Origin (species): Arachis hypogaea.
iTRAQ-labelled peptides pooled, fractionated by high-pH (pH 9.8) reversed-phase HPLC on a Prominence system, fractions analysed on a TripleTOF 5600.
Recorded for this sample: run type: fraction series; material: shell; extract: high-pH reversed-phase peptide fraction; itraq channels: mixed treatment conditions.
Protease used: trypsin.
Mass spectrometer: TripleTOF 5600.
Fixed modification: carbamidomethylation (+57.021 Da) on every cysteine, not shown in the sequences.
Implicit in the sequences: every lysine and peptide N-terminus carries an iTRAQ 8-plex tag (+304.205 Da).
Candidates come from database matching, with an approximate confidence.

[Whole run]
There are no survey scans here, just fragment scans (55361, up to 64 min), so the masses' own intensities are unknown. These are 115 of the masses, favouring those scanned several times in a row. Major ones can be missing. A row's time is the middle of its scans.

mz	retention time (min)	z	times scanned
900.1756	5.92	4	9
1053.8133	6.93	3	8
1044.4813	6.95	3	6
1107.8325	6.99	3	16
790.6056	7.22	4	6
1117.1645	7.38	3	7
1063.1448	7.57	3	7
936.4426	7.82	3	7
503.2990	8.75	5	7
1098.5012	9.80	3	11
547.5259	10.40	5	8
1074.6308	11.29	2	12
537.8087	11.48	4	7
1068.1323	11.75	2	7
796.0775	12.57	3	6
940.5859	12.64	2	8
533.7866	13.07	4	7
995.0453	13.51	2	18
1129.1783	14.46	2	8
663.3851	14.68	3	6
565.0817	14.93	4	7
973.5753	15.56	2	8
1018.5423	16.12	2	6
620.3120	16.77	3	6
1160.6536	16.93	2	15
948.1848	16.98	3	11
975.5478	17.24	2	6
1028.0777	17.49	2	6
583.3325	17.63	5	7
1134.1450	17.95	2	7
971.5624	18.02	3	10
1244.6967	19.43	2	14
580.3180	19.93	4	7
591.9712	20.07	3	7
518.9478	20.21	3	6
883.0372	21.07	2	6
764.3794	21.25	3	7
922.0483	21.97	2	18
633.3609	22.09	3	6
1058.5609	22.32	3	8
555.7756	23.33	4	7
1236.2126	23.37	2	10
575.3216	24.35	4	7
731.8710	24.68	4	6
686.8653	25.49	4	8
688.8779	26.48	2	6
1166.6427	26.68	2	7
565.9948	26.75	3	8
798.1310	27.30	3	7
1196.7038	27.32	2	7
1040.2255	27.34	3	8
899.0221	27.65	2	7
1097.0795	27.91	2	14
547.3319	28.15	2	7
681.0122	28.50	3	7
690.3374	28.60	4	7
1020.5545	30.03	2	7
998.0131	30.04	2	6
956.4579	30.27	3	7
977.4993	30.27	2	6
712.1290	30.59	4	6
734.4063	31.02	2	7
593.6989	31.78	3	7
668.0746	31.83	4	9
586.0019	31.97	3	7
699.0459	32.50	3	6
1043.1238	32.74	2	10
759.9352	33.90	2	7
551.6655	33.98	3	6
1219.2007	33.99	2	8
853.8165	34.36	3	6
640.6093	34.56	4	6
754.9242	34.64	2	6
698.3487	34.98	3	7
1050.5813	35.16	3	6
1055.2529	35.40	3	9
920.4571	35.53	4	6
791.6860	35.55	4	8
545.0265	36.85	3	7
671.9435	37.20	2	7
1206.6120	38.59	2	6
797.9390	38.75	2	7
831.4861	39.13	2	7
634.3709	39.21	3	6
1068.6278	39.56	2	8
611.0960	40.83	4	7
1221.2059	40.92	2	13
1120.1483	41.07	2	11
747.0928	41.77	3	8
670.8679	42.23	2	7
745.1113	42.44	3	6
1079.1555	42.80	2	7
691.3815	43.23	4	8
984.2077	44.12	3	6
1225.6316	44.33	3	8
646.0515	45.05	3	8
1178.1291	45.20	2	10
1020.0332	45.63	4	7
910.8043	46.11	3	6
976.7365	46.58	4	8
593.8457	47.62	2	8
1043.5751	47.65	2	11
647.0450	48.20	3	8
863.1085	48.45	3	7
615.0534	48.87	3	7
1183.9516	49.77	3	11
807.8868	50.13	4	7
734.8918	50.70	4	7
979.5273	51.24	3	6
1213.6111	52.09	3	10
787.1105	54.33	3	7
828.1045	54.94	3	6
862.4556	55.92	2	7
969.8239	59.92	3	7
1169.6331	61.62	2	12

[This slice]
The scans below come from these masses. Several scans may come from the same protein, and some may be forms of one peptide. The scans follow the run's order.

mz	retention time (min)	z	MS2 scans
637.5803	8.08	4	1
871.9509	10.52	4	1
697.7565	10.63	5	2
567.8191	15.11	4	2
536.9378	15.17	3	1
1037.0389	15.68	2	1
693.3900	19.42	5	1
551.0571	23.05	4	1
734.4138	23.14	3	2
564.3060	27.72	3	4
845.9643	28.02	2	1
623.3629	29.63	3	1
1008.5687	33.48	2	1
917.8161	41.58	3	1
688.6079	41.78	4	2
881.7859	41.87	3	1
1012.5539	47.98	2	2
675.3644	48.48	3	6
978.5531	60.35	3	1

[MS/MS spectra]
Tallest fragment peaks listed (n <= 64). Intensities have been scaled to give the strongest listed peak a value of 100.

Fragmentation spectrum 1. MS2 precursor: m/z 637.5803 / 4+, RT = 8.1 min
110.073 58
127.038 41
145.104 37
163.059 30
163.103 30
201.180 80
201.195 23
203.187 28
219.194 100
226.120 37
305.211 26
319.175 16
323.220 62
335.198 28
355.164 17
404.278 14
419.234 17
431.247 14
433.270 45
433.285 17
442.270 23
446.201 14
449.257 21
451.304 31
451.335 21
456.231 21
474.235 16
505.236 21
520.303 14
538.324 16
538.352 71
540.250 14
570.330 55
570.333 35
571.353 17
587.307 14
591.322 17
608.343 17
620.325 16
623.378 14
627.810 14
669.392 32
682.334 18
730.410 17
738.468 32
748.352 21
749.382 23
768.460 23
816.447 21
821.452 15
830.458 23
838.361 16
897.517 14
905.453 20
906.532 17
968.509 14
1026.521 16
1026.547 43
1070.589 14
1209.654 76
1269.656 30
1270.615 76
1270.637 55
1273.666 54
Ranking:
#1 QHVVEEEDPQENATVSK - 0.99
From: U3 small nucleolar RNA-associated protein 13 C-terminal domain-containing protein (Ahy_B01g054797, A0A445AUB7)
Annotated peaks:
110.073 58 imm H
127.038 41 ?
145.104 37 ?
163.059 30 ?
163.103 30 ?
201.180 80 ?
201.195 23 ?
203.187 28 ?
219.194 100 ?
226.120 37 ?
305.211 26 intact tag
319.175 16 ?
323.220 62 ?
335.198 28 b(3)(2+)
355.164 17 ?
404.278 14 ?
419.234 17 ?
431.247 14 ?
433.270 45 b(1)
433.285 17 ?
442.270 23 ?
446.201 14 ?
449.257 21 b(5)(2+)
451.304 31 ?
451.335 21 ?
456.231 21 ?
474.235 16 ?
505.236 21 ?
520.303 14 ?
538.324 16 ?
538.352 71 y(2)
540.250 14 ?
570.330 55 b(2)
570.333 35 ?
571.353 17 ?
587.307 14 ?
591.322 17 ?
608.343 17 ?
620.325 16 ?
623.378 14 ?
627.810 14 ?
669.392 32 b(3)
682.334 18 ?
730.410 17 ?
738.468 32 y(4)
748.352 21 ?
749.382 23 ?
768.460 23 b(4)
816.447 21 ?
821.452 15 ?
830.458 23 ?
838.361 16 ?
897.517 14 b(5)
905.453 20 ?
906.532 17 y(6)-17
968.509 14 ?
1026.521 16 ?
1026.547 43 b(6)
1070.589 14 ?
1209.654 76 ?
1269.656 30 ?
1270.615 76 b(8)
1270.637 55 ?
1273.666 54 ?

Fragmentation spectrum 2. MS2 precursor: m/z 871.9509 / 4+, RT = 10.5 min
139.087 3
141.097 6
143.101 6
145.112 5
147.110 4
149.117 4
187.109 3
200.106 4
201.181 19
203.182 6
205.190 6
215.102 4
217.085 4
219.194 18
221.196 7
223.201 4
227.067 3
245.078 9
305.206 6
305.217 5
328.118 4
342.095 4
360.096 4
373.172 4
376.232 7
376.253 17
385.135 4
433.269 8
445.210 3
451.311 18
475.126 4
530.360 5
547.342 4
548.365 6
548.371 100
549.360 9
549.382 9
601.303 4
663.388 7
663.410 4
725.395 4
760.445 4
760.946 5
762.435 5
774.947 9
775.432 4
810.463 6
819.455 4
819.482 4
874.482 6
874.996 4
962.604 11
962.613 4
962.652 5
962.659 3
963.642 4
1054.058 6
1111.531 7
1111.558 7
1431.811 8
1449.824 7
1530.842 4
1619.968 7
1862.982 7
Ranking:
#1 AGPKPESSSVAQDDEDVDETGVDPK - 0.99
From: NAC-A/B domain-containing protein (Ahy_A10g046983, A0A445B182)
Annotated peaks:
139.087 3 ?
141.097 6 ?
143.101 6 ?
145.112 5 ?
147.110 4 ?
149.117 4 ?
187.109 3 ?
200.106 4 ?
201.181 19 ?
203.182 6 ?
205.190 6 ?
215.102 4 internal-DV
217.085 4 ?
219.194 18 ?
221.196 7 ?
223.201 4 ?
227.067 3 internal-DE-18
245.078 9 internal-DE
305.206 6 ?
305.217 5 ?
328.118 4 ?
342.095 4 ?
360.096 4 ?
373.172 4 internal-TGVD
376.232 7 ?
376.253 17 b(1)
385.135 4 ?
433.269 8 b(2)
445.210 3 ?
451.311 18 y(1)
475.126 4 internal-DDED
530.360 5 y(2)-18
547.342 4 ?
548.365 6 ?
548.371 100 y(2)
549.360 9 ?
549.382 9 ?
601.303 4 ?
663.388 7 y(3)
663.410 4 ?
725.395 4 ?
760.445 4 ?
760.946 5 ?
762.435 5 ?
774.947 9 b(10)(2+)
775.432 4 ?
810.463 6 b(11)(2+)
819.455 4 ?
819.482 4 y(5)
874.482 6 b(12)(2+)
874.996 4 ?
962.604 11 ?
962.613 4 b(4)
962.652 5 ?
962.659 3 ?
963.642 4 ?
1054.058 6 b(15)(2+)
1111.531 7 ?
1111.558 7 b(16)(2+)
1431.811 8 b(9)-18
1449.824 7 b(9)
1530.842 4 ?
1619.968 7 ?
1862.982 7 b(13)

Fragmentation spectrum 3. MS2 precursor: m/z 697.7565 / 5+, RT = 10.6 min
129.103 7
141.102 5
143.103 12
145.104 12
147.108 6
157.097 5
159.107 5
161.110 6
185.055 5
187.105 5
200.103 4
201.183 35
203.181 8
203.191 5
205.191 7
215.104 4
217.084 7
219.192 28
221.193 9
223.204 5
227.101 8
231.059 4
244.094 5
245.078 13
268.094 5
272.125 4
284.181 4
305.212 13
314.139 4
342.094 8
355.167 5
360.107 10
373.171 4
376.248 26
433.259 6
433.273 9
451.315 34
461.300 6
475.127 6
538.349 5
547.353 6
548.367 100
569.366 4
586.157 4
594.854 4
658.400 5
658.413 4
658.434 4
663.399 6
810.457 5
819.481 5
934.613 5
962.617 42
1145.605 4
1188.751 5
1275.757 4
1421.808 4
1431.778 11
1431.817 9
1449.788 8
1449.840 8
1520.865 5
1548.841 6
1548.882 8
Same neutral mass as scan 2, at another charge and at about the same time. The peaks in common include that scan's b(2), b(4), b(9), b(11)(2+), y(1), y(2), y(3) and y(5).
Ranking:
#1 AGPKPESSSVAQDDEDVDETGVDPK - 0.99
From: NAC-A/B domain-containing protein (Ahy_A10g046983, A0A445B182)
Annotated peaks:
129.103 7 internal-GV-28
141.102 5 ?
143.103 12 ?
145.104 12 ?
147.108 6 ?
157.097 5 internal-GV
159.107 5 ?
161.110 6 ?
185.055 5 ?
187.105 5 internal-SV
200.103 4 internal-AQ
201.183 35 ?
203.181 8 ?
203.191 5 ?
205.191 7 ?
215.104 4 ?
217.084 7 ?
219.192 28 ?
221.193 9 ?
223.204 5 ?
227.101 8 internal-PE
231.059 4 internal-DD
244.094 5 ?
245.078 13 internal-DE
268.094 5 ?
272.125 4 internal-GVD
284.181 4 ?
305.212 13 intact tag
314.139 4 ?
342.094 8 ?
355.167 5 ?
360.107 10 ?
373.171 4 internal-TGVD
376.248 26 b(1)
433.259 6 ?
433.273 9 b(2)
451.315 34 y(1)
461.300 6 ?
475.127 6 internal-DDED
538.349 5 ?
547.353 6 ?
548.367 100 y(2)
569.366 4 ?
586.157 4 ?
594.854 4 b(6)(2+)
658.400 5 ?
658.413 4 ?
658.434 4 ?
663.399 6 y(3)
810.457 5 b(11)(2+)
819.481 5 y(5)
934.613 5 ?
962.617 42 b(4)
1145.605 4 ?
1188.751 5 ?
1275.757 4 b(7)
1421.808 4 a(9)
1431.778 11 ?
1431.817 9 b(9)-18
1449.788 8 ?
1449.840 8 b(9)
1520.865 5 ?
1548.841 6 ?
1548.882 8 b(10)

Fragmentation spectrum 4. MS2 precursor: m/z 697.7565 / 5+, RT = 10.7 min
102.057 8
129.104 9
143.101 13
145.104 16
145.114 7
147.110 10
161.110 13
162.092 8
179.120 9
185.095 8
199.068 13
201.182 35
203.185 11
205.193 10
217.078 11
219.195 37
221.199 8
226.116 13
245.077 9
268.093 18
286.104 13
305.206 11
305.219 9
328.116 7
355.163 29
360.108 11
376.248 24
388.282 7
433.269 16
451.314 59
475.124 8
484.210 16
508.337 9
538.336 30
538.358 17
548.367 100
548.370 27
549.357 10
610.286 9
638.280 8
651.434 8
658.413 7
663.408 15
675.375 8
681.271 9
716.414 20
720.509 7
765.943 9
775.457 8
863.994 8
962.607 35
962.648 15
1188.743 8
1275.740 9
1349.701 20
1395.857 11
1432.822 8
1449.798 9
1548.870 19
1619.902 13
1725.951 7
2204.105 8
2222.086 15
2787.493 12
The same precursor as scan 3 and at about the same time. Recurring here: that scan's b(1), b(2), b(4), b(7), b(10), y(1) and y(2).
Ranking:
#1 AGPKPESSSVAQDDEDVDETGVDPK - 0.99
From: NAC-A/B domain-containing protein (Ahy_A10g046983, A0A445B182)
Annotated peaks:
102.057 8 ?
129.104 9 ?
143.101 13 ?
145.104 16 ?
145.114 7 ?
147.110 10 ?
161.110 13 ?
162.092 8 ?
179.120 9 ?
185.095 8 ?
199.068 13 ?
201.182 35 ?
203.185 11 ?
205.193 10 ?
217.078 11 ?
219.195 37 ?
221.199 8 ?
226.116 13 ?
245.077 9 ?
268.093 18 ?
286.104 13 ?
305.206 11 ?
305.219 9 ?
328.116 7 ?
355.163 29 ?
360.108 11 ?
376.248 24 b(1)
388.282 7 ?
433.269 16 b(2)
451.314 59 y(1)
475.124 8 internal-DDED
484.210 16 ?
508.337 9 ?
538.336 30 ?
538.358 17 ?
548.367 100 ?
548.370 27 y(2)
549.357 10 ?
610.286 9 ?
638.280 8 ?
651.434 8 ?
658.413 7 ?
663.408 15 ?
675.375 8 ?
681.271 9 ?
716.414 20 b(9)-18(2+)
720.509 7 ?
765.943 9 b(10)-18(2+)
775.457 8 ?
863.994 8 ?
962.607 35 b(4)
962.648 15 ?
1188.743 8 ?
1275.740 9 b(7)
1349.701 20 ?
1395.857 11 ?
1432.822 8 ?
1449.798 9 b(9)
1548.870 19 b(10)
1619.902 13 b(11)
1725.951 7 ?
2204.105 8 b(16)-18
2222.086 15 b(16)
2787.493 12 ?

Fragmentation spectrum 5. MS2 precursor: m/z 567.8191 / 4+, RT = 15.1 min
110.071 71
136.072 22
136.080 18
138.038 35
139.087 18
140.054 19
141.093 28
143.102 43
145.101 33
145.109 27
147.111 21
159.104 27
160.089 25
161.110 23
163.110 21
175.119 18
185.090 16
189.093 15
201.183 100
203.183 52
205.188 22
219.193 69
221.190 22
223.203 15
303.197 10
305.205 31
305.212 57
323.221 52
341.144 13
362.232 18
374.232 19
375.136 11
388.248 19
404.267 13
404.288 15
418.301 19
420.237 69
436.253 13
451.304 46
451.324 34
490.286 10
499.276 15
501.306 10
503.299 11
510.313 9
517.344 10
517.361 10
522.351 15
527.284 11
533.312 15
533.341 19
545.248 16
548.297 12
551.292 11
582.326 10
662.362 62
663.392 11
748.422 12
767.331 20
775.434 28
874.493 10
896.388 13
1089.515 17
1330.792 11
Ranking:
#1 DIELVM[Oxidation]TQAGVSRPK - 0.45
From: NAC-A/B domain-containing protein (Ahy_A10g046983, A0A445B182), if the peptide is right
Annotated peaks:
110.071 71 ?
136.072 22 ?
136.080 18 ?
138.038 35 ?
139.087 18 ?
140.054 19 ?
141.093 28 ?
143.102 43 ?
145.101 33 ?
145.109 27 ?
147.111 21 ?
159.104 27 ?
160.089 25 ?
161.110 23 ?
163.110 21 ?
175.119 18 ?
185.090 16 ?
189.093 15 ?
201.183 100 ?
203.183 52 ?
205.188 22 ?
219.193 69 ?
221.190 22 ?
223.203 15 ?
303.197 10 ?
305.205 31 ?
305.212 57 intact tag
323.221 52 ?
341.144 13 ?
362.232 18 ?
374.232 19 ?
375.136 11 ?
388.248 19 ?
404.267 13 ?
404.288 15 ?
418.301 19 ?
420.237 69 b(1)
436.253 13 ?
451.304 46 ?
451.324 34 y(1)
490.286 10 ?
499.276 15 ?
501.306 10 y(7)-17(2+)
503.299 11 ?
510.313 9 ?
517.344 10 ?
517.361 10 ?
522.351 15 ?
527.284 11 ?
533.312 15 ?
533.341 19 ?
545.248 16 ?
548.297 12 ?
551.292 11 ?
582.326 10 ?
662.362 62 b(3)
663.392 11 ?
748.422 12 ?
767.331 20 ?
775.434 28 ?
874.493 10 ?
896.388 13 ?
1089.515 17 ?
1330.792 11 ?

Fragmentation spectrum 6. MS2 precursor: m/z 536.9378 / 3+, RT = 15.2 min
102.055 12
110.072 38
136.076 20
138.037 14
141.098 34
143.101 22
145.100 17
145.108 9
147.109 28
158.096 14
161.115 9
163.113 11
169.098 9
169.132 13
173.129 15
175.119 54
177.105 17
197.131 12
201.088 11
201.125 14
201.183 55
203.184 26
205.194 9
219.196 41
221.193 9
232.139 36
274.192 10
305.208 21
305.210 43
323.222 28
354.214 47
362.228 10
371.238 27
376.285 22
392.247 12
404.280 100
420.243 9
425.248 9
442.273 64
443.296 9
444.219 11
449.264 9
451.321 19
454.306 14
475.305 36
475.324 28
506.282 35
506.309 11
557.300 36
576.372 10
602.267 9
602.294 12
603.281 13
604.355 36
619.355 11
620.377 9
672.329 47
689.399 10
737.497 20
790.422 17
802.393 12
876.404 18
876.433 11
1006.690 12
Ranking:
#1 VAEEGFDDAPVR - 0.99
From: Transmembrane protein (Ahy_A03g010258, A0A445DLS6)
Annotated peaks:
102.055 12 imm E
110.072 38 ?
136.076 20 ?
138.037 14 ?
141.098 34 ?
143.101 22 ?
145.100 17 ?
145.108 9 ?
147.109 28 ?
158.096 14 ?
161.115 9 ?
163.113 11 ?
169.098 9 ?
169.132 13 ?
173.129 15 ?
175.119 54 y(1)
177.105 17 ?
197.131 12 ?
201.088 11 ?
201.125 14 ?
201.183 55 ?
203.184 26 ?
205.194 9 ?
219.196 41 ?
221.193 9 ?
232.139 36 ?
274.192 10 y(2)
305.208 21 ?
305.210 43 intact tag
323.222 28 ?
354.214 47 y(3)-17
362.228 10 ?
371.238 27 y(3)
376.285 22 a(1)
392.247 12 ?
404.280 100 b(1)
420.243 9 ?
425.248 9 y(4)-17
442.273 64 y(4)
443.296 9 ?
444.219 11 ?
449.264 9 ?
451.321 19 ?
454.306 14 ?
475.305 36 ?
475.324 28 b(2)
506.282 35 ?
506.309 11 ?
557.300 36 y(5)
576.372 10 a(3)
602.267 9 ?
602.294 12 ?
603.281 13 y(11)(2+)
604.355 36 b(3)
619.355 11 ?
620.377 9 ?
672.329 47 y(6)
689.399 10 ?
737.497 20 ?
790.422 17 b(5)
802.393 12 ?
876.404 18 ?
876.433 11 y(8)
1006.690 12 ?

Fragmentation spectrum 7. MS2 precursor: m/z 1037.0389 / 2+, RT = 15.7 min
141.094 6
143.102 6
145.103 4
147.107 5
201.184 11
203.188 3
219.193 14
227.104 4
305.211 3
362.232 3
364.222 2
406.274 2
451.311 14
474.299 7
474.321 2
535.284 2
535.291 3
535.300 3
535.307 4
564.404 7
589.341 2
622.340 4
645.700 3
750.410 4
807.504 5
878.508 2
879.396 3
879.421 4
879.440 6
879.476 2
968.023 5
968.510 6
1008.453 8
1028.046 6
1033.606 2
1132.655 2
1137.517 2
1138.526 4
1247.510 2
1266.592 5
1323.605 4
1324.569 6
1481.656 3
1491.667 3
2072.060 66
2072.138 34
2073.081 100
Ranking:
#1 TESQEEEEGWLK - 0.90
From: Glycosyltransferase (Ahy_Scaffold1g106939, A0A444WTJ1)
Annotated peaks:
141.094 6 ?
143.102 6 ?
145.103 4 ?
147.107 5 ?
201.184 11 ?
203.188 3 ?
219.193 14 ?
227.104 4 ?
305.211 3 intact tag
362.232 3 ?
364.222 2 ?
406.274 2 ?
451.311 14 y(1)
474.299 7 ?
474.321 2 ?
535.284 2 ?
535.291 3 ?
535.300 3 b(2)
535.307 4 ?
564.404 7 y(2)
589.341 2 ?
622.340 4 b(3)
645.700 3 ?
750.410 4 ?
807.504 5 y(4)
878.508 2 ?
879.396 3 ?
879.421 4 ?
879.440 6 b(5)
879.476 2 ?
968.023 5 ?
968.510 6 ?
1008.453 8 ?
1028.046 6 p-18(2+)
1033.606 2 ?
1132.655 2 ?
1137.517 2 b(7)
1138.526 4 ?
1247.510 2 ?
1266.592 5 ?
1323.605 4 b(9)
1324.569 6 ?
1481.656 3 ?
1491.667 3 b(10)-18
2072.060 66 ?
2072.138 34 ?
2073.081 100 ?

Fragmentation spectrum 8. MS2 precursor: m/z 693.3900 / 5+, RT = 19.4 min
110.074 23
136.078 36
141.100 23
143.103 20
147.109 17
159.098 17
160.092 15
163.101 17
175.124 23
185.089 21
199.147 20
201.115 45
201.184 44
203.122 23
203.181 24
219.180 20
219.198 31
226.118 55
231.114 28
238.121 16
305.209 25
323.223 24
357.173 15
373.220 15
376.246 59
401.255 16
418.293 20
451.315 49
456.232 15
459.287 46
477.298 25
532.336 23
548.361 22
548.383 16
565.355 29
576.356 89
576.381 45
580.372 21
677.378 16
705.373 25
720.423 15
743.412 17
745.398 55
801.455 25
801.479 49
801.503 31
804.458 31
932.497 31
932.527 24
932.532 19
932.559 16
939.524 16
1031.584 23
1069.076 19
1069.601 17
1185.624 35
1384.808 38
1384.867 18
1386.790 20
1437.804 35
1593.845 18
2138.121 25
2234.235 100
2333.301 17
Ranking:
#1 ATVPQMVVVPSATGINRPTYPSSKPTR - 0.90
From: Protein SGT1 homolog (Ahy_B05g073887, A0A444YXB6)
Annotated peaks:
110.074 23 ?
136.078 36 imm Y
141.100 23 ?
143.103 20 ?
147.109 17 ?
159.098 17 ?
160.092 15 ?
163.101 17 ?
175.124 23 ?
185.089 21 ?
199.147 20 ?
201.115 45 ?
201.184 44 ?
203.122 23 ?
203.181 24 ?
219.180 20 ?
219.198 31 ?
226.118 55 ?
231.114 28 ?
238.121 16 ?
305.209 25 ?
323.223 24 ?
357.173 15 ?
373.220 15 y(3)
376.246 59 b(1)
401.255 16 ?
418.293 20 ?
451.315 49 ?
456.232 15 ?
459.287 46 b(2)-18
477.298 25 b(2)
532.336 23 ?
548.361 22 a(3)
548.383 16 ?
565.355 29 ?
576.356 89 b(3)
576.381 45 ?
580.372 21 ?
677.378 16 ?
705.373 25 ?
720.423 15 ?
743.412 17 ?
745.398 55 y(18)(3+)
801.455 25 ?
801.479 49 b(5)
801.503 31 ?
804.458 31 ?
932.497 31 ?
932.527 24 b(6)
932.532 19 ?
932.559 16 ?
939.524 16 y(14)(2+)
1031.584 23 b(7)
1069.076 19 y(17)(2+)
1069.601 17 ?
1185.624 35 b(20)-17(2+)
1384.808 38 ?
1384.867 18 ?
1386.790 20 ?
1437.804 35 y(10)
1593.845 18 ?
2138.121 25 ?
2234.235 100 y(18)
2333.301 17 y(19)

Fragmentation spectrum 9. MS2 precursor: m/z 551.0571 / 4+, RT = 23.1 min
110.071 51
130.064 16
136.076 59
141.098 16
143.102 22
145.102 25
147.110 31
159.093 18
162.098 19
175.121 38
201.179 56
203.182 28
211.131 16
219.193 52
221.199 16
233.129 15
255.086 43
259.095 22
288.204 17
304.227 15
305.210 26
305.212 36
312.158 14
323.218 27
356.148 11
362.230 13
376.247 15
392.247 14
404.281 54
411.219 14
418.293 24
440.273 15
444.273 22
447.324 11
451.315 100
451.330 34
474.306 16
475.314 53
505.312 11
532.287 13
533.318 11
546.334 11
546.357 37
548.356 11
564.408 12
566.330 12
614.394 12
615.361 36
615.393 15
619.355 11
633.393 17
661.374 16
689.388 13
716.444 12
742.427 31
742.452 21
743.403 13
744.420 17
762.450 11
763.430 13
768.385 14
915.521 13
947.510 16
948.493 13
Ranking:
#1 VAASEAGGITQGIGAYK - 0.90
From: Translation initiation factor IF-2, chloroplastic (Ahy_A07g036905, A0A445CHB0)
Annotated peaks:
110.071 51 ?
130.064 16 ?
136.076 59 imm Y
141.098 16 ?
143.102 22 ?
145.102 25 ?
147.110 31 ?
159.093 18 ?
162.098 19 ?
175.121 38 ?
201.179 56 ?
203.182 28 ?
211.131 16 ?
219.193 52 ?
221.199 16 ?
233.129 15 ?
255.086 43 ?
259.095 22 ?
288.204 17 ?
304.227 15 ?
305.210 26 ?
305.212 36 intact tag
312.158 14 ?
323.218 27 ?
356.148 11 ?
362.230 13 ?
376.247 15 ?
392.247 14 ?
404.281 54 b(1)
411.219 14 ?
418.293 24 ?
440.273 15 ?
444.273 22 ?
447.324 11 a(2)
451.315 100 y(1)
451.330 34 ?
474.306 16 ?
475.314 53 b(2)
505.312 11 ?
532.287 13 ?
533.318 11 ?
546.334 11 ?
546.357 37 b(3)
548.356 11 ?
564.408 12 ?
566.330 12 ?
614.394 12 ?
615.361 36 ?
615.393 15 ?
619.355 11 y(9)-17(2+)
633.393 17 b(4)
661.374 16 ?
689.388 13 ?
716.444 12 ?
742.427 31 ?
742.452 21 y(4)
743.403 13 ?
744.420 17 b(5)-18
762.450 11 ?
763.430 13 ?
768.385 14 ?
915.521 13 ?
947.510 16 b(8)
948.493 13 ?

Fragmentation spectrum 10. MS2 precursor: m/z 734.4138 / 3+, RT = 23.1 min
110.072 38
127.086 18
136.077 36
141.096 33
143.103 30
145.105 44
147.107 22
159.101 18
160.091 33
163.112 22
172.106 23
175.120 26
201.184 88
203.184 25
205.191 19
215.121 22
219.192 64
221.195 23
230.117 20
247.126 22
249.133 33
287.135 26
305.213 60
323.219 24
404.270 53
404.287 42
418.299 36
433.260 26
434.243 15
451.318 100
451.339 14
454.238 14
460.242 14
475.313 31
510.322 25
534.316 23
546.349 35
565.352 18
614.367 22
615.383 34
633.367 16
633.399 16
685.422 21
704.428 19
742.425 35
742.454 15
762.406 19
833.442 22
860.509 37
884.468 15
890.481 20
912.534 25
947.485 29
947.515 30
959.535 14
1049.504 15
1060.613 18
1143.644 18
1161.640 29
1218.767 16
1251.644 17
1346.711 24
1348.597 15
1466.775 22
Same neutral mass as scan 9, in a different charge state and at about the same time. The peaks in common include scan 9's b(1), b(2), b(3), b(4), b(8), y(1) and y(4).
Ranking:
#1 VAASEAGGITQGIGAYK - 0.99
From: Translation initiation factor IF-2, chloroplastic (Ahy_A07g036905, A0A445CHB0)
Annotated peaks:
110.072 38 ?
127.086 18 ?
136.077 36 imm Y
141.096 33 ?
143.103 30 ?
145.105 44 ?
147.107 22 ?
159.101 18 ?
160.091 33 ?
163.112 22 ?
172.106 23 ?
175.120 26 ?
201.184 88 ?
203.184 25 ?
205.191 19 ?
215.121 22 ?
219.192 64 ?
221.195 23 ?
230.117 20 ?
247.126 22 ?
249.133 33 ?
287.135 26 internal-TQG
305.213 60 intact tag
323.219 24 ?
404.270 53 ?
404.287 42 b(1)
418.299 36 ?
433.260 26 ?
434.243 15 ?
451.318 100 y(1)
451.339 14 ?
454.238 14 ?
460.242 14 ?
475.313 31 b(2)
510.322 25 ?
534.316 23 ?
546.349 35 b(3)
565.352 18 ?
614.367 22 ?
615.383 34 b(4)-18
633.367 16 ?
633.399 16 b(4)
685.422 21 y(3)
704.428 19 ?
742.425 35 ?
742.454 15 y(4)
762.406 19 ?
833.442 22 ?
860.509 37 ?
884.468 15 ?
890.481 20 b(7)
912.534 25 y(6)
947.485 29 ?
947.515 30 b(8)
959.535 14 ?
1049.504 15 ?
1060.613 18 b(9)
1143.644 18 b(10)-18
1161.640 29 b(10)
1218.767 16 ?
1251.644 17 ?
1346.711 24 b(12)
1348.597 15 ?
1466.775 22 ?

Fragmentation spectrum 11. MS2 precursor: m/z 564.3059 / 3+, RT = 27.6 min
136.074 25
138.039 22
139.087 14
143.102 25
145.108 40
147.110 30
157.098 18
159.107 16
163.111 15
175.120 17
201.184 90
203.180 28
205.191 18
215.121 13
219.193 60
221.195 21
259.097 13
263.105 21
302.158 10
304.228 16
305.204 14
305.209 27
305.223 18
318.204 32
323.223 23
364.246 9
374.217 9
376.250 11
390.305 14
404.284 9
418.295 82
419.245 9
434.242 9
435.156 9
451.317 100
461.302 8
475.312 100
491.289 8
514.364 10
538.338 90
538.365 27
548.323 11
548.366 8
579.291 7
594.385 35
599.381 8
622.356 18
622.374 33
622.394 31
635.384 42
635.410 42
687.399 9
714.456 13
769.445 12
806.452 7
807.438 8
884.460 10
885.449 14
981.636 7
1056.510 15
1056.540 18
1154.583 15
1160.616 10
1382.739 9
Ranking:
#1 LGFFDGDPSK - 0.99
From: Fibronectin type III-like domain-containing protein (Ahy_B03g062198, A0A444ZTH0)
Annotated peaks:
136.074 25 ?
138.039 22 ?
139.087 14 ?
143.102 25 ?
145.108 40 ?
147.110 30 ?
157.098 18 ?
159.107 16 ?
163.111 15 ?
175.120 17 ?
201.184 90 ?
203.180 28 ?
205.191 18 ?
215.121 13 ?
219.193 60 ?
221.195 21 ?
259.097 13 ?
263.105 21 ?
302.158 10 ?
304.228 16 ?
305.204 14 ?
305.209 27 intact tag
305.223 18 ?
318.204 32 y(3)(2+)
323.223 23 ?
364.246 9 ?
374.217 9 ?
376.250 11 ?
390.305 14 a(1)
404.284 9 ?
418.295 82 b(1)
419.245 9 ?
434.242 9 ?
435.156 9 ?
451.317 100 y(1)
461.302 8 ?
475.312 100 b(2)
491.289 8 ?
514.364 10 ?
538.338 90 ?
538.365 27 ?
548.323 11 ?
548.366 8 ?
579.291 7 ?
594.385 35 a(3)
599.381 8 ?
622.356 18 ?
622.374 33 ?
622.394 31 b(3)
635.384 42 ?
635.410 42 y(3)
687.399 9 ?
714.456 13 ?
769.445 12 b(4)
806.452 7 ?
807.438 8 y(5)
884.460 10 ?
885.449 14 ?
981.636 7 ?
1056.510 15 ?
1056.540 18 b(7)
1154.583 15 ?
1160.616 10 ?
1382.739 9 ?

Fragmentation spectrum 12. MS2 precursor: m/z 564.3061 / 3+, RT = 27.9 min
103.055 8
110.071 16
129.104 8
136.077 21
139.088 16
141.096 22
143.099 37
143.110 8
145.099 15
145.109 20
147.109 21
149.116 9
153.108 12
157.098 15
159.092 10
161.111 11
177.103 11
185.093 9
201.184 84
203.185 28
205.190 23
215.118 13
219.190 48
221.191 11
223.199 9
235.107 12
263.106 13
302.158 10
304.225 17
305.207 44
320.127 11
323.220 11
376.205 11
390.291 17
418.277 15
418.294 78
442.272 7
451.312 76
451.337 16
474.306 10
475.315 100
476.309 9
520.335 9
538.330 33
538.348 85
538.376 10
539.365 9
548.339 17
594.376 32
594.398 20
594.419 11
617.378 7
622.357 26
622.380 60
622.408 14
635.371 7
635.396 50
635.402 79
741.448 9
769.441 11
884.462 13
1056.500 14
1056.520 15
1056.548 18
The same precursor as scan 11 and at about the same time. Shared peaks include scan 11's b(1), b(2), b(3), b(4), b(7), y(1) and y(3).
Ranking:
#1 LGFFDGDPSK - 0.99
From: Fibronectin type III-like domain-containing protein (Ahy_B03g062198, A0A444ZTH0)
Annotated peaks:
103.055 8 ?
110.071 16 ?
129.104 8 ?
136.077 21 ?
139.088 16 ?
141.096 22 ?
143.099 37 ?
143.110 8 ?
145.099 15 ?
145.109 20 ?
147.109 21 ?
149.116 9 ?
153.108 12 ?
157.098 15 ?
159.092 10 ?
161.111 11 ?
177.103 11 ?
185.093 9 ?
201.184 84 ?
203.185 28 ?
205.190 23 ?
215.118 13 ?
219.190 48 ?
221.191 11 ?
223.199 9 ?
235.107 12 ?
263.106 13 ?
302.158 10 ?
304.225 17 ?
305.207 44 ?
320.127 11 ?
323.220 11 ?
376.205 11 ?
390.291 17 a(1)
418.277 15 ?
418.294 78 b(1)
442.272 7 ?
451.312 76 y(1)
451.337 16 ?
474.306 10 ?
475.315 100 b(2)
476.309 9 ?
520.335 9 y(2)-18
538.330 33 ?
538.348 85 y(2)
538.376 10 ?
539.365 9 ?
548.339 17 ?
594.376 32 ?
594.398 20 a(3)
594.419 11 ?
617.378 7 y(3)-18
622.357 26 ?
622.380 60 b(3)
622.408 14 ?
635.371 7 ?
635.396 50 ?
635.402 79 y(3)
741.448 9 ?
769.441 11 b(4)
884.462 13 b(5)
1056.500 14 ?
1056.520 15 b(7)
1056.548 18 ?

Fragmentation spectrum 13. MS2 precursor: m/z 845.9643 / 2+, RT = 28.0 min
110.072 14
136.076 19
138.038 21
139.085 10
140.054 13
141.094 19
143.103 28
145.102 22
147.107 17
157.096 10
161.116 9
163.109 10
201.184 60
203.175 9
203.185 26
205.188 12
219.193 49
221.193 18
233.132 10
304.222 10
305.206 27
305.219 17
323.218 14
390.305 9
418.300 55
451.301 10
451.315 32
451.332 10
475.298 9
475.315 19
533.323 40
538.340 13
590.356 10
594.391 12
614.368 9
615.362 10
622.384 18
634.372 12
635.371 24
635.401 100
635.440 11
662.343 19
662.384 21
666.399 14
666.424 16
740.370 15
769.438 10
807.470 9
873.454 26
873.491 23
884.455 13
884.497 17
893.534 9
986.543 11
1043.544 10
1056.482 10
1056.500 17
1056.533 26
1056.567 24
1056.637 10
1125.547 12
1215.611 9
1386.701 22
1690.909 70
The same neutral mass as scan 12, in a different charge state and at about the same time. Recurring here: scan 12's b(1), b(2), b(3), b(7), y(1), y(2) and y(3).
Ranking:
#1 LGFFDGDPSK - 0.99
From: Fibronectin type III-like domain-containing protein (Ahy_B03g062198, A0A444ZTH0)
Annotated peaks:
110.072 14 ?
136.076 19 ?
138.038 21 ?
139.085 10 ?
140.054 13 ?
141.094 19 ?
143.103 28 ?
145.102 22 ?
147.107 17 ?
157.096 10 ?
161.116 9 ?
163.109 10 ?
201.184 60 ?
203.175 9 ?
203.185 26 ?
205.188 12 ?
219.193 49 ?
221.193 18 ?
233.132 10 ?
304.222 10 ?
305.206 27 ?
305.219 17 ?
323.218 14 ?
390.305 9 a(1)
418.300 55 b(1)
451.301 10 ?
451.315 32 y(1)
451.332 10 ?
475.298 9 ?
475.315 19 b(2)
533.323 40 ?
538.340 13 y(2)
590.356 10 ?
594.391 12 a(3)
614.368 9 ?
615.362 10 ?
622.384 18 b(3)
634.372 12 ?
635.371 24 ?
635.401 100 y(3)
635.440 11 ?
662.343 19 ?
662.384 21 ?
666.399 14 ?
666.424 16 ?
740.370 15 ?
769.438 10 ?
807.470 9 ?
873.454 26 ?
873.491 23 ?
884.455 13 ?
884.497 17 b(5)
893.534 9 ?
986.543 11 ?
1043.544 10 ?
1056.482 10 ?
1056.500 17 ?
1056.533 26 b(7)
1056.567 24 ?
1056.637 10 ?
1125.547 12 ?
1215.611 9 ?
1386.701 22 ?
1690.909 70 p

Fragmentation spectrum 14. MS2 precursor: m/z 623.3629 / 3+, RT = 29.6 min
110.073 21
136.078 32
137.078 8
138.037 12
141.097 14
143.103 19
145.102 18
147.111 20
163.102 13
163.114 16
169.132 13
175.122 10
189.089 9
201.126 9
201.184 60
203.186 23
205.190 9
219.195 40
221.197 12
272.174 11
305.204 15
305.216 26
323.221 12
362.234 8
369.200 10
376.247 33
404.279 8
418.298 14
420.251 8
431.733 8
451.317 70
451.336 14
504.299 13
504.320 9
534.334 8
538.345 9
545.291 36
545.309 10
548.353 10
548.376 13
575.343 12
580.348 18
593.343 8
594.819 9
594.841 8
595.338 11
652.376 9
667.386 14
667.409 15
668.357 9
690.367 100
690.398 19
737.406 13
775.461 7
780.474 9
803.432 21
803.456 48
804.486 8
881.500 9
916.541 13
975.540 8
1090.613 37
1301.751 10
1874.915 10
Ranking:
#1 AQADLIATLSEK - 0.99
From: Probable alanine--tRNA ligase, chloroplastic (Ahy_A06g030688, A0A445CX28)
Annotated peaks:
110.073 21 ?
136.078 32 ?
137.078 8 ?
138.037 12 ?
141.097 14 ?
143.103 19 ?
145.102 18 ?
147.111 20 ?
163.102 13 ?
163.114 16 ?
169.132 13 ?
175.122 10 ?
189.089 9 ?
201.126 9 ?
201.184 60 ?
203.186 23 ?
205.190 9 ?
219.195 40 ?
221.197 12 ?
272.174 11 ?
305.204 15 ?
305.216 26 ?
323.221 12 ?
362.234 8 ?
369.200 10 ?
376.247 33 b(1)
404.279 8 ?
418.298 14 ?
420.251 8 ?
431.733 8 ?
451.317 70 y(1)
451.336 14 ?
504.299 13 b(2)
504.320 9 ?
534.334 8 ?
538.345 9 ?
545.291 36 ?
545.309 10 ?
548.353 10 ?
548.376 13 ?
575.343 12 b(3)
580.348 18 ?
593.343 8 ?
594.819 9 ?
594.841 8 ?
595.338 11 ?
652.376 9 ?
667.386 14 y(3)
667.409 15 ?
668.357 9 ?
690.367 100 b(4)
690.398 19 ?
737.406 13 ?
775.461 7 a(5)
780.474 9 y(4)
803.432 21 ?
803.456 48 b(5)
804.486 8 ?
881.500 9 ?
916.541 13 b(6)
975.540 8 ?
1090.613 37 ?
1301.751 10 ?
1874.915 10 ?

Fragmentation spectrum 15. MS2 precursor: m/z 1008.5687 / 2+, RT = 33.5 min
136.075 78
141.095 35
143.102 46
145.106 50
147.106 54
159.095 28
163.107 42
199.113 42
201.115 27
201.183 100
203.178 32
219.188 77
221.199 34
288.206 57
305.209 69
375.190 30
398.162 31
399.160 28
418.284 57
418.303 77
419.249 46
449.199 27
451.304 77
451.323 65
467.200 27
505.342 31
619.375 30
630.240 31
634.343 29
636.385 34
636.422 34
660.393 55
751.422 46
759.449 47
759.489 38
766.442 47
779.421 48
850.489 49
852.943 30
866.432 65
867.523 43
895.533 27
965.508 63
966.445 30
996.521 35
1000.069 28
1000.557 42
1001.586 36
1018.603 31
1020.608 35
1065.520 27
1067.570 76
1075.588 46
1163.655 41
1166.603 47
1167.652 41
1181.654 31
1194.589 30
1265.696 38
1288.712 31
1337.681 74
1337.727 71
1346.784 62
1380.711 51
Ranking:
#1 LSNFTEAVVDANK - 0.99
From: a variant or close relative of Protein SGT1 homolog (Ahy_B05g073887, A0A444YXB6)
Annotated peaks:
136.075 78 ?
141.095 35 ?
143.102 46 ?
145.106 50 ?
147.106 54 ?
159.095 28 ?
163.107 42 ?
199.113 42 ?
201.115 27 ?
201.183 100 ?
203.178 32 ?
219.188 77 ?
221.199 34 ?
288.206 57 ?
305.209 69 ?
375.190 30 ?
398.162 31 ?
399.160 28 ?
418.284 57 ?
418.303 77 b(1)
419.249 46 ?
449.199 27 ?
451.304 77 ?
451.323 65 y(1)
467.200 27 ?
505.342 31 ?
619.375 30 b(3)
630.240 31 ?
634.343 29 ?
636.385 34 ?
636.422 34 ?
660.393 55 ?
751.422 46 y(4)
759.449 47 ?
759.489 38 ?
766.442 47 b(4)
779.421 48 ?
850.489 49 y(5)
852.943 30 ?
866.432 65 ?
867.523 43 ?
895.533 27 ?
965.508 63 ?
966.445 30 ?
996.521 35 b(6)
1000.069 28 p-17(2+)
1000.557 42 ?
1001.586 36 ?
1018.603 31 ?
1020.608 35 y(7)
1065.520 27 ?
1067.570 76 b(7)
1075.588 46 ?
1163.655 41 ?
1166.603 47 ?
1167.652 41 ?
1181.654 31 ?
1194.589 30 ?
1265.696 38 b(9)
1288.712 31 ?
1337.681 74 ?
1337.727 71 ?
1346.784 62 ?
1380.711 51 b(10)

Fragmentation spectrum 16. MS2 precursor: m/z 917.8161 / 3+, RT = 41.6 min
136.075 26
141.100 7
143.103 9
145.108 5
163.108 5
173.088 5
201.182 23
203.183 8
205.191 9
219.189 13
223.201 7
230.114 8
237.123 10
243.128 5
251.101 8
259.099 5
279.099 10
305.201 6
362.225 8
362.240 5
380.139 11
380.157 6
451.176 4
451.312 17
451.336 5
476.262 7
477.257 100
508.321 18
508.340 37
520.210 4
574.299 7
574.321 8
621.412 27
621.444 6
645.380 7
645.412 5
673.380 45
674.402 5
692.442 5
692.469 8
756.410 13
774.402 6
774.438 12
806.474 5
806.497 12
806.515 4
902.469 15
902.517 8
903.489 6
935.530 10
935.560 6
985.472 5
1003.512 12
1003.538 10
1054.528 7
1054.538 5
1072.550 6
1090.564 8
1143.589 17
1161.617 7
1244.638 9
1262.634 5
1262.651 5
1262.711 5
Ranking:
#1 GDPVTQTSATYDYLENALGK - 0.99
From: glutathione transferase (Ahy_B06g082149, A0A444YMV2)
Annotated peaks:
136.075 26 imm Y
141.100 7 ?
143.103 9 ?
145.108 5 ?
163.108 5 ?
173.088 5 ?
201.182 23 ?
203.183 8 ?
205.191 9 ?
219.189 13 ?
223.201 7 ?
230.114 8 internal-TQ
237.123 10 ?
243.128 5 ?
251.101 8 internal-YD-28
259.099 5 ?
279.099 10 internal-YD
305.201 6 ?
362.225 8 ?
362.240 5 b(1)
380.139 11 ?
380.157 6 ?
451.176 4 ?
451.312 17 y(1)
451.336 5 ?
476.262 7 ?
477.257 100 b(2)
508.321 18 ?
508.340 37 y(2)
520.210 4 ?
574.299 7 ?
574.321 8 b(3)
621.412 27 y(3)
621.444 6 ?
645.380 7 ?
645.412 5 ?
673.380 45 b(4)
674.402 5 ?
692.442 5 ?
692.469 8 y(4)
756.410 13 b(5)-18
774.402 6 ?
774.438 12 b(5)
806.474 5 ?
806.497 12 y(5)
806.515 4 ?
902.469 15 ?
902.517 8 ?
903.489 6 ?
935.530 10 ?
935.560 6 y(6)
985.472 5 ?
1003.512 12 ?
1003.538 10 b(7)
1054.528 7 ?
1054.538 5 ?
1072.550 6 b(8)-18
1090.564 8 b(8)
1143.589 17 b(9)-18
1161.617 7 b(9)
1244.638 9 b(10)-18
1262.634 5 ?
1262.651 5 b(10)
1262.711 5 ?

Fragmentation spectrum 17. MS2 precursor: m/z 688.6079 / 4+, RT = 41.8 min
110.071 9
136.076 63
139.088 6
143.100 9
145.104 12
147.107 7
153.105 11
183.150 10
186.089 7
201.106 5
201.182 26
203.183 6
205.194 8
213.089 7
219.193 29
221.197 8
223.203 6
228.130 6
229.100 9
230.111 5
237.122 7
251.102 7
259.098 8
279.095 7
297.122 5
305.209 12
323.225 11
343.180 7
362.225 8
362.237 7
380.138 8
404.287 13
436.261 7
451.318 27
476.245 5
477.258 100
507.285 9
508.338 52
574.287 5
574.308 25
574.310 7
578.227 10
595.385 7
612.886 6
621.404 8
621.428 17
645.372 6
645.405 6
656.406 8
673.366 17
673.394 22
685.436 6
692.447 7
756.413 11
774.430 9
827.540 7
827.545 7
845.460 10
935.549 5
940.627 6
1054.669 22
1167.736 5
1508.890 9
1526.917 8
Same neutral mass as scan 16, in a different charge state and at about the same time. Recurring here: that scan's b(1), b(2), b(3), b(4), b(5), y(1), y(2) and y(6).
Ranking:
#1 GDPVTQTSATYDYLENALGK - 0.90
From: glutathione transferase (Ahy_B06g082149, A0A444YMV2)
Annotated peaks:
110.071 9 ?
136.076 63 imm Y
139.088 6 ?
143.100 9 ?
145.104 12 ?
147.107 7 ?
153.105 11 ?
183.150 10 ?
186.089 7 internal-NA
201.106 5 ?
201.182 26 ?
203.183 6 ?
205.194 8 ?
213.089 7 internal-DP
219.193 29 ?
221.197 8 ?
223.203 6 ?
228.130 6 ?
229.100 9 ?
230.111 5 ?
237.122 7 ?
251.102 7 ?
259.098 8 ?
279.095 7 ?
297.122 5 ?
305.209 12 ?
323.225 11 ?
343.180 7 ?
362.225 8 ?
362.237 7 b(1)
380.138 8 ?
404.287 13 ?
436.261 7 ?
451.318 27 y(1)
476.245 5 ?
477.258 100 b(2)
507.285 9 ?
508.338 52 y(2)
574.287 5 ?
574.308 25 ?
574.310 7 b(3)
578.227 10 ?
595.385 7 ?
612.886 6 ?
621.404 8 ?
621.428 17 y(3)
645.372 6 ?
645.405 6 ?
656.406 8 ?
673.366 17 ?
673.394 22 b(4)
685.436 6 ?
692.447 7 ?
756.413 11 b(5)-18
774.430 9 b(5)
827.540 7 ?
827.545 7 ?
845.460 10 ?
935.549 5 y(6)
940.627 6 ?
1054.669 22 ?
1167.736 5 ?
1508.890 9 ?
1526.917 8 ?

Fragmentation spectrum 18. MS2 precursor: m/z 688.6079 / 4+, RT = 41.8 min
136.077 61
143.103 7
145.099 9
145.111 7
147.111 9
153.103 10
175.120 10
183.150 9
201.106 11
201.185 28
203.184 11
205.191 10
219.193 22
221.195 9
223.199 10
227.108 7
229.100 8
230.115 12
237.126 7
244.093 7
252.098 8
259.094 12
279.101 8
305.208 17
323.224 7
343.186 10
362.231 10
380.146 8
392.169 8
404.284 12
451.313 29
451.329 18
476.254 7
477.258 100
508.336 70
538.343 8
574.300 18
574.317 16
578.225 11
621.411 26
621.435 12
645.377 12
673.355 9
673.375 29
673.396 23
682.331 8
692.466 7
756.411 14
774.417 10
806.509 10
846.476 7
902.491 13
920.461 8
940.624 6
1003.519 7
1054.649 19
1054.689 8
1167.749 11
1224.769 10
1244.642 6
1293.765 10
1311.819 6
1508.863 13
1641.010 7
The same precursor as scan 17 and at about the same time. The peaks in common include scan 17's b(1), b(2), b(3), b(5), y(1), y(2) and y(3).
Ranking:
#1 GDPVTQTSATYDYLENALGK - 0.99
From: glutathione transferase (Ahy_B06g082149, A0A444YMV2)
Annotated peaks:
136.077 61 imm Y
143.103 7 ?
145.099 9 ?
145.111 7 ?
147.111 9 ?
153.103 10 ?
175.120 10 ?
183.150 9 ?
201.106 11 ?
201.185 28 ?
203.184 11 ?
205.191 10 ?
219.193 22 ?
221.195 9 ?
223.199 10 ?
227.108 7 ?
229.100 8 ?
230.115 12 ?
237.126 7 ?
244.093 7 internal-EN
252.098 8 ?
259.094 12 ?
279.101 8 ?
305.208 17 intact tag
323.224 7 ?
343.186 10 ?
362.231 10 b(1)
380.146 8 ?
392.169 8 ?
404.284 12 ?
451.313 29 y(1)
451.329 18 ?
476.254 7 ?
477.258 100 b(2)
508.336 70 y(2)
538.343 8 ?
574.300 18 ?
574.317 16 b(3)
578.225 11 ?
621.411 26 ?
621.435 12 y(3)
645.377 12 ?
673.355 9 ?
673.375 29 b(4)
673.396 23 ?
682.331 8 ?
692.466 7 y(4)
756.411 14 b(5)-18
774.417 10 b(5)
806.509 10 y(5)
846.476 7 ?
902.491 13 b(6)
920.461 8 ?
940.624 6 ?
1003.519 7 b(7)
1054.649 19 ?
1054.689 8 ?
1167.749 11 ?
1224.769 10 ?
1244.642 6 b(10)-18
1293.765 10 ?
1311.819 6 ?
1508.863 13 ?
1641.010 7 ?

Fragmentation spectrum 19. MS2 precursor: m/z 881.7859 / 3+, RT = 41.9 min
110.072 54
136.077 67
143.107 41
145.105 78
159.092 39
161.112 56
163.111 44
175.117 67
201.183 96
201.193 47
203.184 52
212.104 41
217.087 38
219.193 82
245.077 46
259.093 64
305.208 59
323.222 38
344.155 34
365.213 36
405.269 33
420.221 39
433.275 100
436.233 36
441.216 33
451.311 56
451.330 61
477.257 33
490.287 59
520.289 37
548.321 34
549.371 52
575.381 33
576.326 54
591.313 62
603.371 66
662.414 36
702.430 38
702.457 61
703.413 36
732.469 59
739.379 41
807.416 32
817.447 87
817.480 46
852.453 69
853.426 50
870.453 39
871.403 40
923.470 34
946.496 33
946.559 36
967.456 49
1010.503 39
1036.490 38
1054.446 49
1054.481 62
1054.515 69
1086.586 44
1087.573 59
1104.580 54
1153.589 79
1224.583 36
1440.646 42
Ranking:
#1 QGLVDEASVTN[Deamidated]AVSNN[Deamidated]FATLMR - 0.40
#2 QGLVDEASVTNAVSN[Deamidated]NFATLMR selected as M+1 - 0.40
#3 QGLVDEASVTN[Deamidated]AVSN[Deamidated]NFATLMR - 0.15
From: Fibronectin type III-like domain-containing protein (Ahy_B03g062198, A0A444ZTH0)
Annotated peaks (best match):
110.072 54 ?
136.077 67 ?
143.107 41 ?
145.105 78 ?
159.092 39 ?
161.112 56 ?
163.111 44 ?
175.117 67 y(1)
201.183 96 ?
201.193 47 ?
203.184 52 ?
212.104 41 ?
217.087 38 ?
219.193 82 ?
245.077 46 ?
259.093 64 ?
305.208 59 intact tag
323.222 38 ?
344.155 34 ?
365.213 36 ?
405.269 33 a(1)
420.221 39 ?
433.275 100 b(1)
436.233 36 ?
441.216 33 ?
451.311 56 ?
451.330 61 ?
477.257 33 ?
490.287 59 b(2)
520.289 37 y(4)
548.321 34 ?
549.371 52 ?
575.381 33 a(3)
576.326 54 ?
591.313 62 ?
603.371 66 b(3)
662.414 36 ?
702.430 38 ?
702.457 61 b(4)
703.413 36 ?
732.469 59 ?
739.379 41 ?
807.416 32 ?
817.447 87 ?
817.480 46 b(5)
852.453 69 ?
853.426 50 y(7)
870.453 39 ?
871.403 40 ?
923.470 34 ?
946.496 33 b(6)
946.559 36 ?
967.456 49 y(8)
1010.503 39 ?
1036.490 38 y(9)-18
1054.446 49 ?
1054.481 62 ?
1054.515 69 y(9)
1086.586 44 b(8)-18
1087.573 59 b(8)-17
1104.580 54 b(8)
1153.589 79 y(10)
1224.583 36 y(11)
1440.646 42 ?

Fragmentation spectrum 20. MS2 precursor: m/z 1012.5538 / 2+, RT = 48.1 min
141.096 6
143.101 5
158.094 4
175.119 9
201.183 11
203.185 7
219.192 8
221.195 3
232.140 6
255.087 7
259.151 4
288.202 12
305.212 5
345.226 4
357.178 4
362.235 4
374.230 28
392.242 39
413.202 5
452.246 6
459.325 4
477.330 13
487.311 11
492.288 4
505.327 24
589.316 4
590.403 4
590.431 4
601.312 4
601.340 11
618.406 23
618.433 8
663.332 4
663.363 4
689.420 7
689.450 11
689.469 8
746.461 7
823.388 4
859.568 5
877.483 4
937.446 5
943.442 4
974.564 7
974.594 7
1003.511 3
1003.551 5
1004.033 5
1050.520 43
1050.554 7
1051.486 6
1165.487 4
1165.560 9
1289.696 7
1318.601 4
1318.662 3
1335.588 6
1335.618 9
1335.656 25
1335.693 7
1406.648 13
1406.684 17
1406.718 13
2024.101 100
Ranking:
#1 SILAGLDLNCGNFLGR - 0.99
From: Fibronectin type III-like domain-containing protein (Ahy_B03g062198, A0A444ZTH0)
Annotated peaks:
141.096 6 ?
143.101 5 ?
158.094 4 y(1)-17
175.119 9 y(1)
201.183 11 ?
203.185 7 ?
219.192 8 ?
221.195 3 ?
232.140 6 y(2)
255.087 7 ?
259.151 4 ?
288.202 12 ?
305.212 5 intact tag
345.226 4 y(3)
357.178 4 internal-AGLD
362.235 4 ?
374.230 28 ?
392.242 39 b(1)
413.202 5 ?
452.246 6 ?
459.325 4 ?
477.330 13 a(2)
487.311 11 b(2)-18
492.288 4 y(4)
505.327 24 b(2)
589.316 4 y(5)-17
590.403 4 ?
590.431 4 ?
601.312 4 ?
601.340 11 ?
618.406 23 b(3)
618.433 8 ?
663.332 4 ?
663.363 4 y(6)
689.420 7 ?
689.450 11 b(4)
689.469 8 ?
746.461 7 b(5)
823.388 4 y(7)
859.568 5 b(6)
877.483 4 ?
937.446 5 y(8)
943.442 4 ?
974.564 7 ?
974.594 7 b(7)
1003.511 3 ?
1003.551 5 p-18(2+)
1004.033 5 p-17(2+)
1050.520 43 y(9)
1050.554 7 ?
1051.486 6 ?
1165.487 4 ?
1165.560 9 y(10)
1289.696 7 ?
1318.601 4 y(12)-17
1318.662 3 ?
1335.588 6 ?
1335.618 9 ?
1335.656 25 y(12)
1335.693 7 ?
1406.648 13 ?
1406.684 17 y(13)
1406.718 13 ?
2024.101 100 p

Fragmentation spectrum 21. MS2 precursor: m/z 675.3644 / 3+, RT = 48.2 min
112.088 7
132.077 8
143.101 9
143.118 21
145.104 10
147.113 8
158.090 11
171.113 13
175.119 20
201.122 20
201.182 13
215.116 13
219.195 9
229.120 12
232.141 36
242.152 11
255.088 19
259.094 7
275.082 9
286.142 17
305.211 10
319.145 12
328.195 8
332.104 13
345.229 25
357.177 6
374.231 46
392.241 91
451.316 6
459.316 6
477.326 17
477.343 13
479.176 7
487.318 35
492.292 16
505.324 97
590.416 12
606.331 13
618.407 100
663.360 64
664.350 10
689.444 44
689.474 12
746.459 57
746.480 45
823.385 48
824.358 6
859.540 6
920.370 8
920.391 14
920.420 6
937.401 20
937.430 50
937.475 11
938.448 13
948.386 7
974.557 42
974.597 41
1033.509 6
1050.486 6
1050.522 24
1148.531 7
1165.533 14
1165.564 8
Same neutral mass as scan 20, in a different charge state and at about the same time. The peaks in common include that scan's y(1), y(2), y(3), y(4), y(6), y(7), y(8) and y(9).
Ranking:
#1 SILAGLDLNCGNFLGR - 0.99
From: Fibronectin type III-like domain-containing protein (Ahy_B03g062198, A0A444ZTH0)
Annotated peaks:
112.088 7 imm R-17
132.077 8 ?
143.101 9 ?
143.118 21 internal-GL-28
145.104 10 ?
147.113 8 ?
158.090 11 y(1)-17
171.113 13 internal-GL
175.119 20 y(1)
201.122 20 internal-LD-28
201.182 13 ?
215.116 13 y(2)-17
219.195 9 ?
229.120 12 internal-LD
232.141 36 y(2)
242.152 11 internal-LAG
255.088 19 ?
259.094 7 ?
275.082 9 internal-NC
286.142 17 ?
305.211 10 intact tag
319.145 12 ?
328.195 8 y(3)-17
332.104 13 internal-NCG
345.229 25 y(3)
357.177 6 internal-AGLD
374.231 46 ?
392.241 91 b(1)
451.316 6 ?
459.316 6 ?
477.326 17 a(2)
477.343 13 ?
479.176 7 ?
487.318 35 b(2)-18
492.292 16 y(4)
505.324 97 b(2)
590.416 12 a(3)
606.331 13 y(5)
618.407 100 b(3)
663.360 64 y(6)
664.350 10 ?
689.444 44 b(4)
689.474 12 ?
746.459 57 ?
746.480 45 b(5)
823.385 48 y(7)
824.358 6 ?
859.540 6 b(6)
920.370 8 ?
920.391 14 y(8)-17
920.420 6 ?
937.401 20 ?
937.430 50 y(8)
937.475 11 ?
938.448 13 ?
948.386 7 ?
974.557 42 ?
974.597 41 b(7)
1033.509 6 y(9)-17
1050.486 6 ?
1050.522 24 y(9)
1148.531 7 y(10)-17
1165.533 14 y(10)
1165.564 8 ?

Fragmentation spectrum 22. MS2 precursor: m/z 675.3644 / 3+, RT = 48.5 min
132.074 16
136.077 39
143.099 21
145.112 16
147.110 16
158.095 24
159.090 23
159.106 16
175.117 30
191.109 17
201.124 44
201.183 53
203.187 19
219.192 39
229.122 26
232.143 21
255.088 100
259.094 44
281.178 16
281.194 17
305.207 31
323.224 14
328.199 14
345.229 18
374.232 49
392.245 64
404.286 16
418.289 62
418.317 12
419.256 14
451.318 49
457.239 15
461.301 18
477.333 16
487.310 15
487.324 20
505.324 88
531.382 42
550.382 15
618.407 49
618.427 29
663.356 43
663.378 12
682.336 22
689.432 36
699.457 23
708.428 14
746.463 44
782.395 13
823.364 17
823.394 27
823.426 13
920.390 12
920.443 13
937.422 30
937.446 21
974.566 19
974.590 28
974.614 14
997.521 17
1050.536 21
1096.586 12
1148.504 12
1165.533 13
The same precursor as scan 21 and at about the same time. The peaks in common include that scan's b(7), y(1), y(2), y(3), y(6), y(7), y(8) and y(10).
Ranking:
#1 SILAGLDLNCGNFLGR - 0.99
From: Fibronectin type III-like domain-containing protein (Ahy_B03g062198, A0A444ZTH0)
Annotated peaks:
132.074 16 ?
136.077 39 ?
143.099 21 ?
145.112 16 ?
147.110 16 ?
158.095 24 y(1)-17
159.090 23 ?
159.106 16 ?
175.117 30 y(1)
191.109 17 ?
201.124 44 ?
201.183 53 ?
203.187 19 ?
219.192 39 ?
229.122 26 ?
232.143 21 y(2)
255.088 100 ?
259.094 44 ?
281.178 16 ?
281.194 17 ?
305.207 31 ?
323.224 14 ?
328.199 14 y(3)-17
345.229 18 y(3)
374.232 49 ?
392.245 64 b(1)
404.286 16 ?
418.289 62 ?
418.317 12 ?
419.256 14 ?
451.318 49 ?
457.239 15 ?
461.301 18 ?
477.333 16 a(2)
487.310 15 ?
487.324 20 b(2)-18
505.324 88 b(2)
531.382 42 ?
550.382 15 ?
618.407 49 b(3)
618.427 29 ?
663.356 43 y(6)
663.378 12 ?
682.336 22 ?
689.432 36 ?
699.457 23 ?
708.428 14 ?
746.463 44 b(5)
782.395 13 ?
823.364 17 ?
823.394 27 y(7)
823.426 13 ?
920.390 12 y(8)-17
920.443 13 ?
937.422 30 y(8)
937.446 21 ?
974.566 19 ?
974.590 28 b(7)
974.614 14 ?
997.521 17 ?
1050.536 21 ?
1096.586 12 ?
1148.504 12 y(10)-17
1165.533 13 y(10)

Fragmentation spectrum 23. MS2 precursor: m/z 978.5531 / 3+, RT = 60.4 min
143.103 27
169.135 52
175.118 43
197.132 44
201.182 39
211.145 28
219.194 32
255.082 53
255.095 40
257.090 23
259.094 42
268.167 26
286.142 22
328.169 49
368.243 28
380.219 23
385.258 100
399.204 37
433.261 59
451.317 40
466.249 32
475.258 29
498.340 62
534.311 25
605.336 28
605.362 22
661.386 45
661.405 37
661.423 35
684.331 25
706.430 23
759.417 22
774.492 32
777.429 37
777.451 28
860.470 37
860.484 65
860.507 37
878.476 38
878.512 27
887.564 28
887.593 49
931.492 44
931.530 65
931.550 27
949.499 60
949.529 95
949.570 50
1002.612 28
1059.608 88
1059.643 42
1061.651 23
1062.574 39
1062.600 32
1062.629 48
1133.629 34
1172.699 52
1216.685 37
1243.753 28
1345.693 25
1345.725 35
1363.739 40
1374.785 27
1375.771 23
Ranking:
#1 QTATATAIATEPVMALGDLIYIPLR - 0.99
From: PWWP domain-containing protein (Ahy_A07g033400, A0A445C9B2)
Annotated peaks:
143.103 27 ?
169.135 52 ?
175.118 43 y(1)
197.132 44 ?
201.182 39 ?
211.145 28 internal-IP
219.194 32 ?
255.082 53 ?
255.095 40 ?
257.090 23 ?
259.094 42 ?
268.167 26 ?
286.142 22 internal-LGD
328.169 49 internal-PVM
368.243 28 ?
380.219 23 ?
385.258 100 y(3)
399.204 37 internal-PVMA
433.261 59 ?
451.317 40 ?
466.249 32 ?
475.258 29 ?
498.340 62 y(4)
534.311 25 b(2)
605.336 28 ?
605.362 22 b(3)
661.386 45 ?
661.405 37 y(5)
661.423 35 ?
684.331 25 ?
706.430 23 ?
759.417 22 b(5)-18
774.492 32 y(6)
777.429 37 ?
777.451 28 b(5)
860.470 37 ?
860.484 65 b(6)-18
860.507 37 ?
878.476 38 b(6)
878.512 27 ?
887.564 28 y(7)
887.593 49 ?
931.492 44 ?
931.530 65 b(7)-18
931.550 27 ?
949.499 60 ?
949.529 95 b(7)
949.570 50 ?
1002.612 28 y(8)
1059.608 88 y(9)
1059.643 42 ?
1061.651 23 ?
1062.574 39 ?
1062.600 32 b(8)
1062.629 48 ?
1133.629 34 b(9)
1172.699 52 y(10)
1216.685 37 b(10)-18
1243.753 28 y(11)
1345.693 25 ?
1345.725 35 b(11)-18
1363.739 40 b(11)
1374.785 27 y(12)
1375.771 23 ?

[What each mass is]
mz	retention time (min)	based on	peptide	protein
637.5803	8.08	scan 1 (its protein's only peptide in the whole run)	QHVVEEEDPQENATVSK	U3 small nucleolar RNA-associated protein 13 C-terminal domain-containing protein (A0A445AUB7) (rests on one peptide)
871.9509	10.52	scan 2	AGPKPESSSVAQDDEDVDETGVDPK	NAC-A/B domain-containing protein (A0A445B182)
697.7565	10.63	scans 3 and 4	AGPKPESSSVAQDDEDVDETGVDPK	NAC-A/B domain-containing protein (A0A445B182)
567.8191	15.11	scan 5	DIELVM[Oxidation]TQAGVSRPK (only a guess)	NAC-A/B domain-containing protein (A0A445B182), if the peptide is right
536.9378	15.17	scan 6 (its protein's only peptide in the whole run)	VAEEGFDDAPVR	Transmembrane protein (A0A445DLS6) (rests on one peptide)
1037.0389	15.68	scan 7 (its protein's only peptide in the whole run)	TESQEEEEGWLK	Glycosyltransferase (A0A444WTJ1) (rests on one peptide)
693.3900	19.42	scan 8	ATVPQMVVVPSATGINRPTYPSSKPTR	Protein SGT1 homolog (A0A444YXB6)
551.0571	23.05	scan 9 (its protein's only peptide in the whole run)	VAASEAGGITQGIGAYK	Translation initiation factor IF-2, chloroplastic (A0A445CHB0) (rests on one peptide)
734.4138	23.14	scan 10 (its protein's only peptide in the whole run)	VAASEAGGITQGIGAYK	Translation initiation factor IF-2, chloroplastic (A0A445CHB0) (rests on one peptide)
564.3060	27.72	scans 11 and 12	LGFFDGDPSK	Fibronectin type III-like domain-containing protein (A0A444ZTH0)
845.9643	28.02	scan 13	LGFFDGDPSK	Fibronectin type III-like domain-containing protein (A0A444ZTH0)
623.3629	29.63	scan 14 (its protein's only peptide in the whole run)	AQADLIATLSEK	Probable alanine--tRNA ligase, chloroplastic (A0A445CX28) (rests on one peptide)
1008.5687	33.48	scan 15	LSNFTEAVVDANK	a variant or close relative of Protein SGT1 homolog (A0A444YXB6)
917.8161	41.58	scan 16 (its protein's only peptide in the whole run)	GDPVTQTSATYDYLENALGK	glutathione transferase (A0A444YMV2) (rests on one peptide)
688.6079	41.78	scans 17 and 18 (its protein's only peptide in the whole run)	GDPVTQTSATYDYLENALGK	glutathione transferase (A0A444YMV2) (rests on one peptide)
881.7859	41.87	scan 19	QGLVDEASVTN[Deamidated]AVSNN[Deamidated]FATLMR (modification uncertain)	Fibronectin type III-like domain-containing protein (A0A444ZTH0)
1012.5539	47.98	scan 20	SILAGLDLNCGNFLGR	Fibronectin type III-like domain-containing protein (A0A444ZTH0)
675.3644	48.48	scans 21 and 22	SILAGLDLNCGNFLGR	Fibronectin type III-like domain-containing protein (A0A444ZTH0)
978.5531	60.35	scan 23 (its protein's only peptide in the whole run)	QTATATAIATEPVMALGDLIYIPLR	PWWP domain-containing protein (A0A445C9B2) (rests on one peptide)

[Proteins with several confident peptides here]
- Scans 8 and 15: 2 peptides of Protein SGT1 homolog (Ahy_B05g073887, A0A444YXB6) or of its close relatives.
- Scans 11, 12, 13, 19, 20, 21 and 22: 3 peptides of Fibronectin type III-like domain-containing protein (Ahy_B03g062198, A0A444ZTH0). These scans cover residues 339-354 and 362-393 of its 786 residues.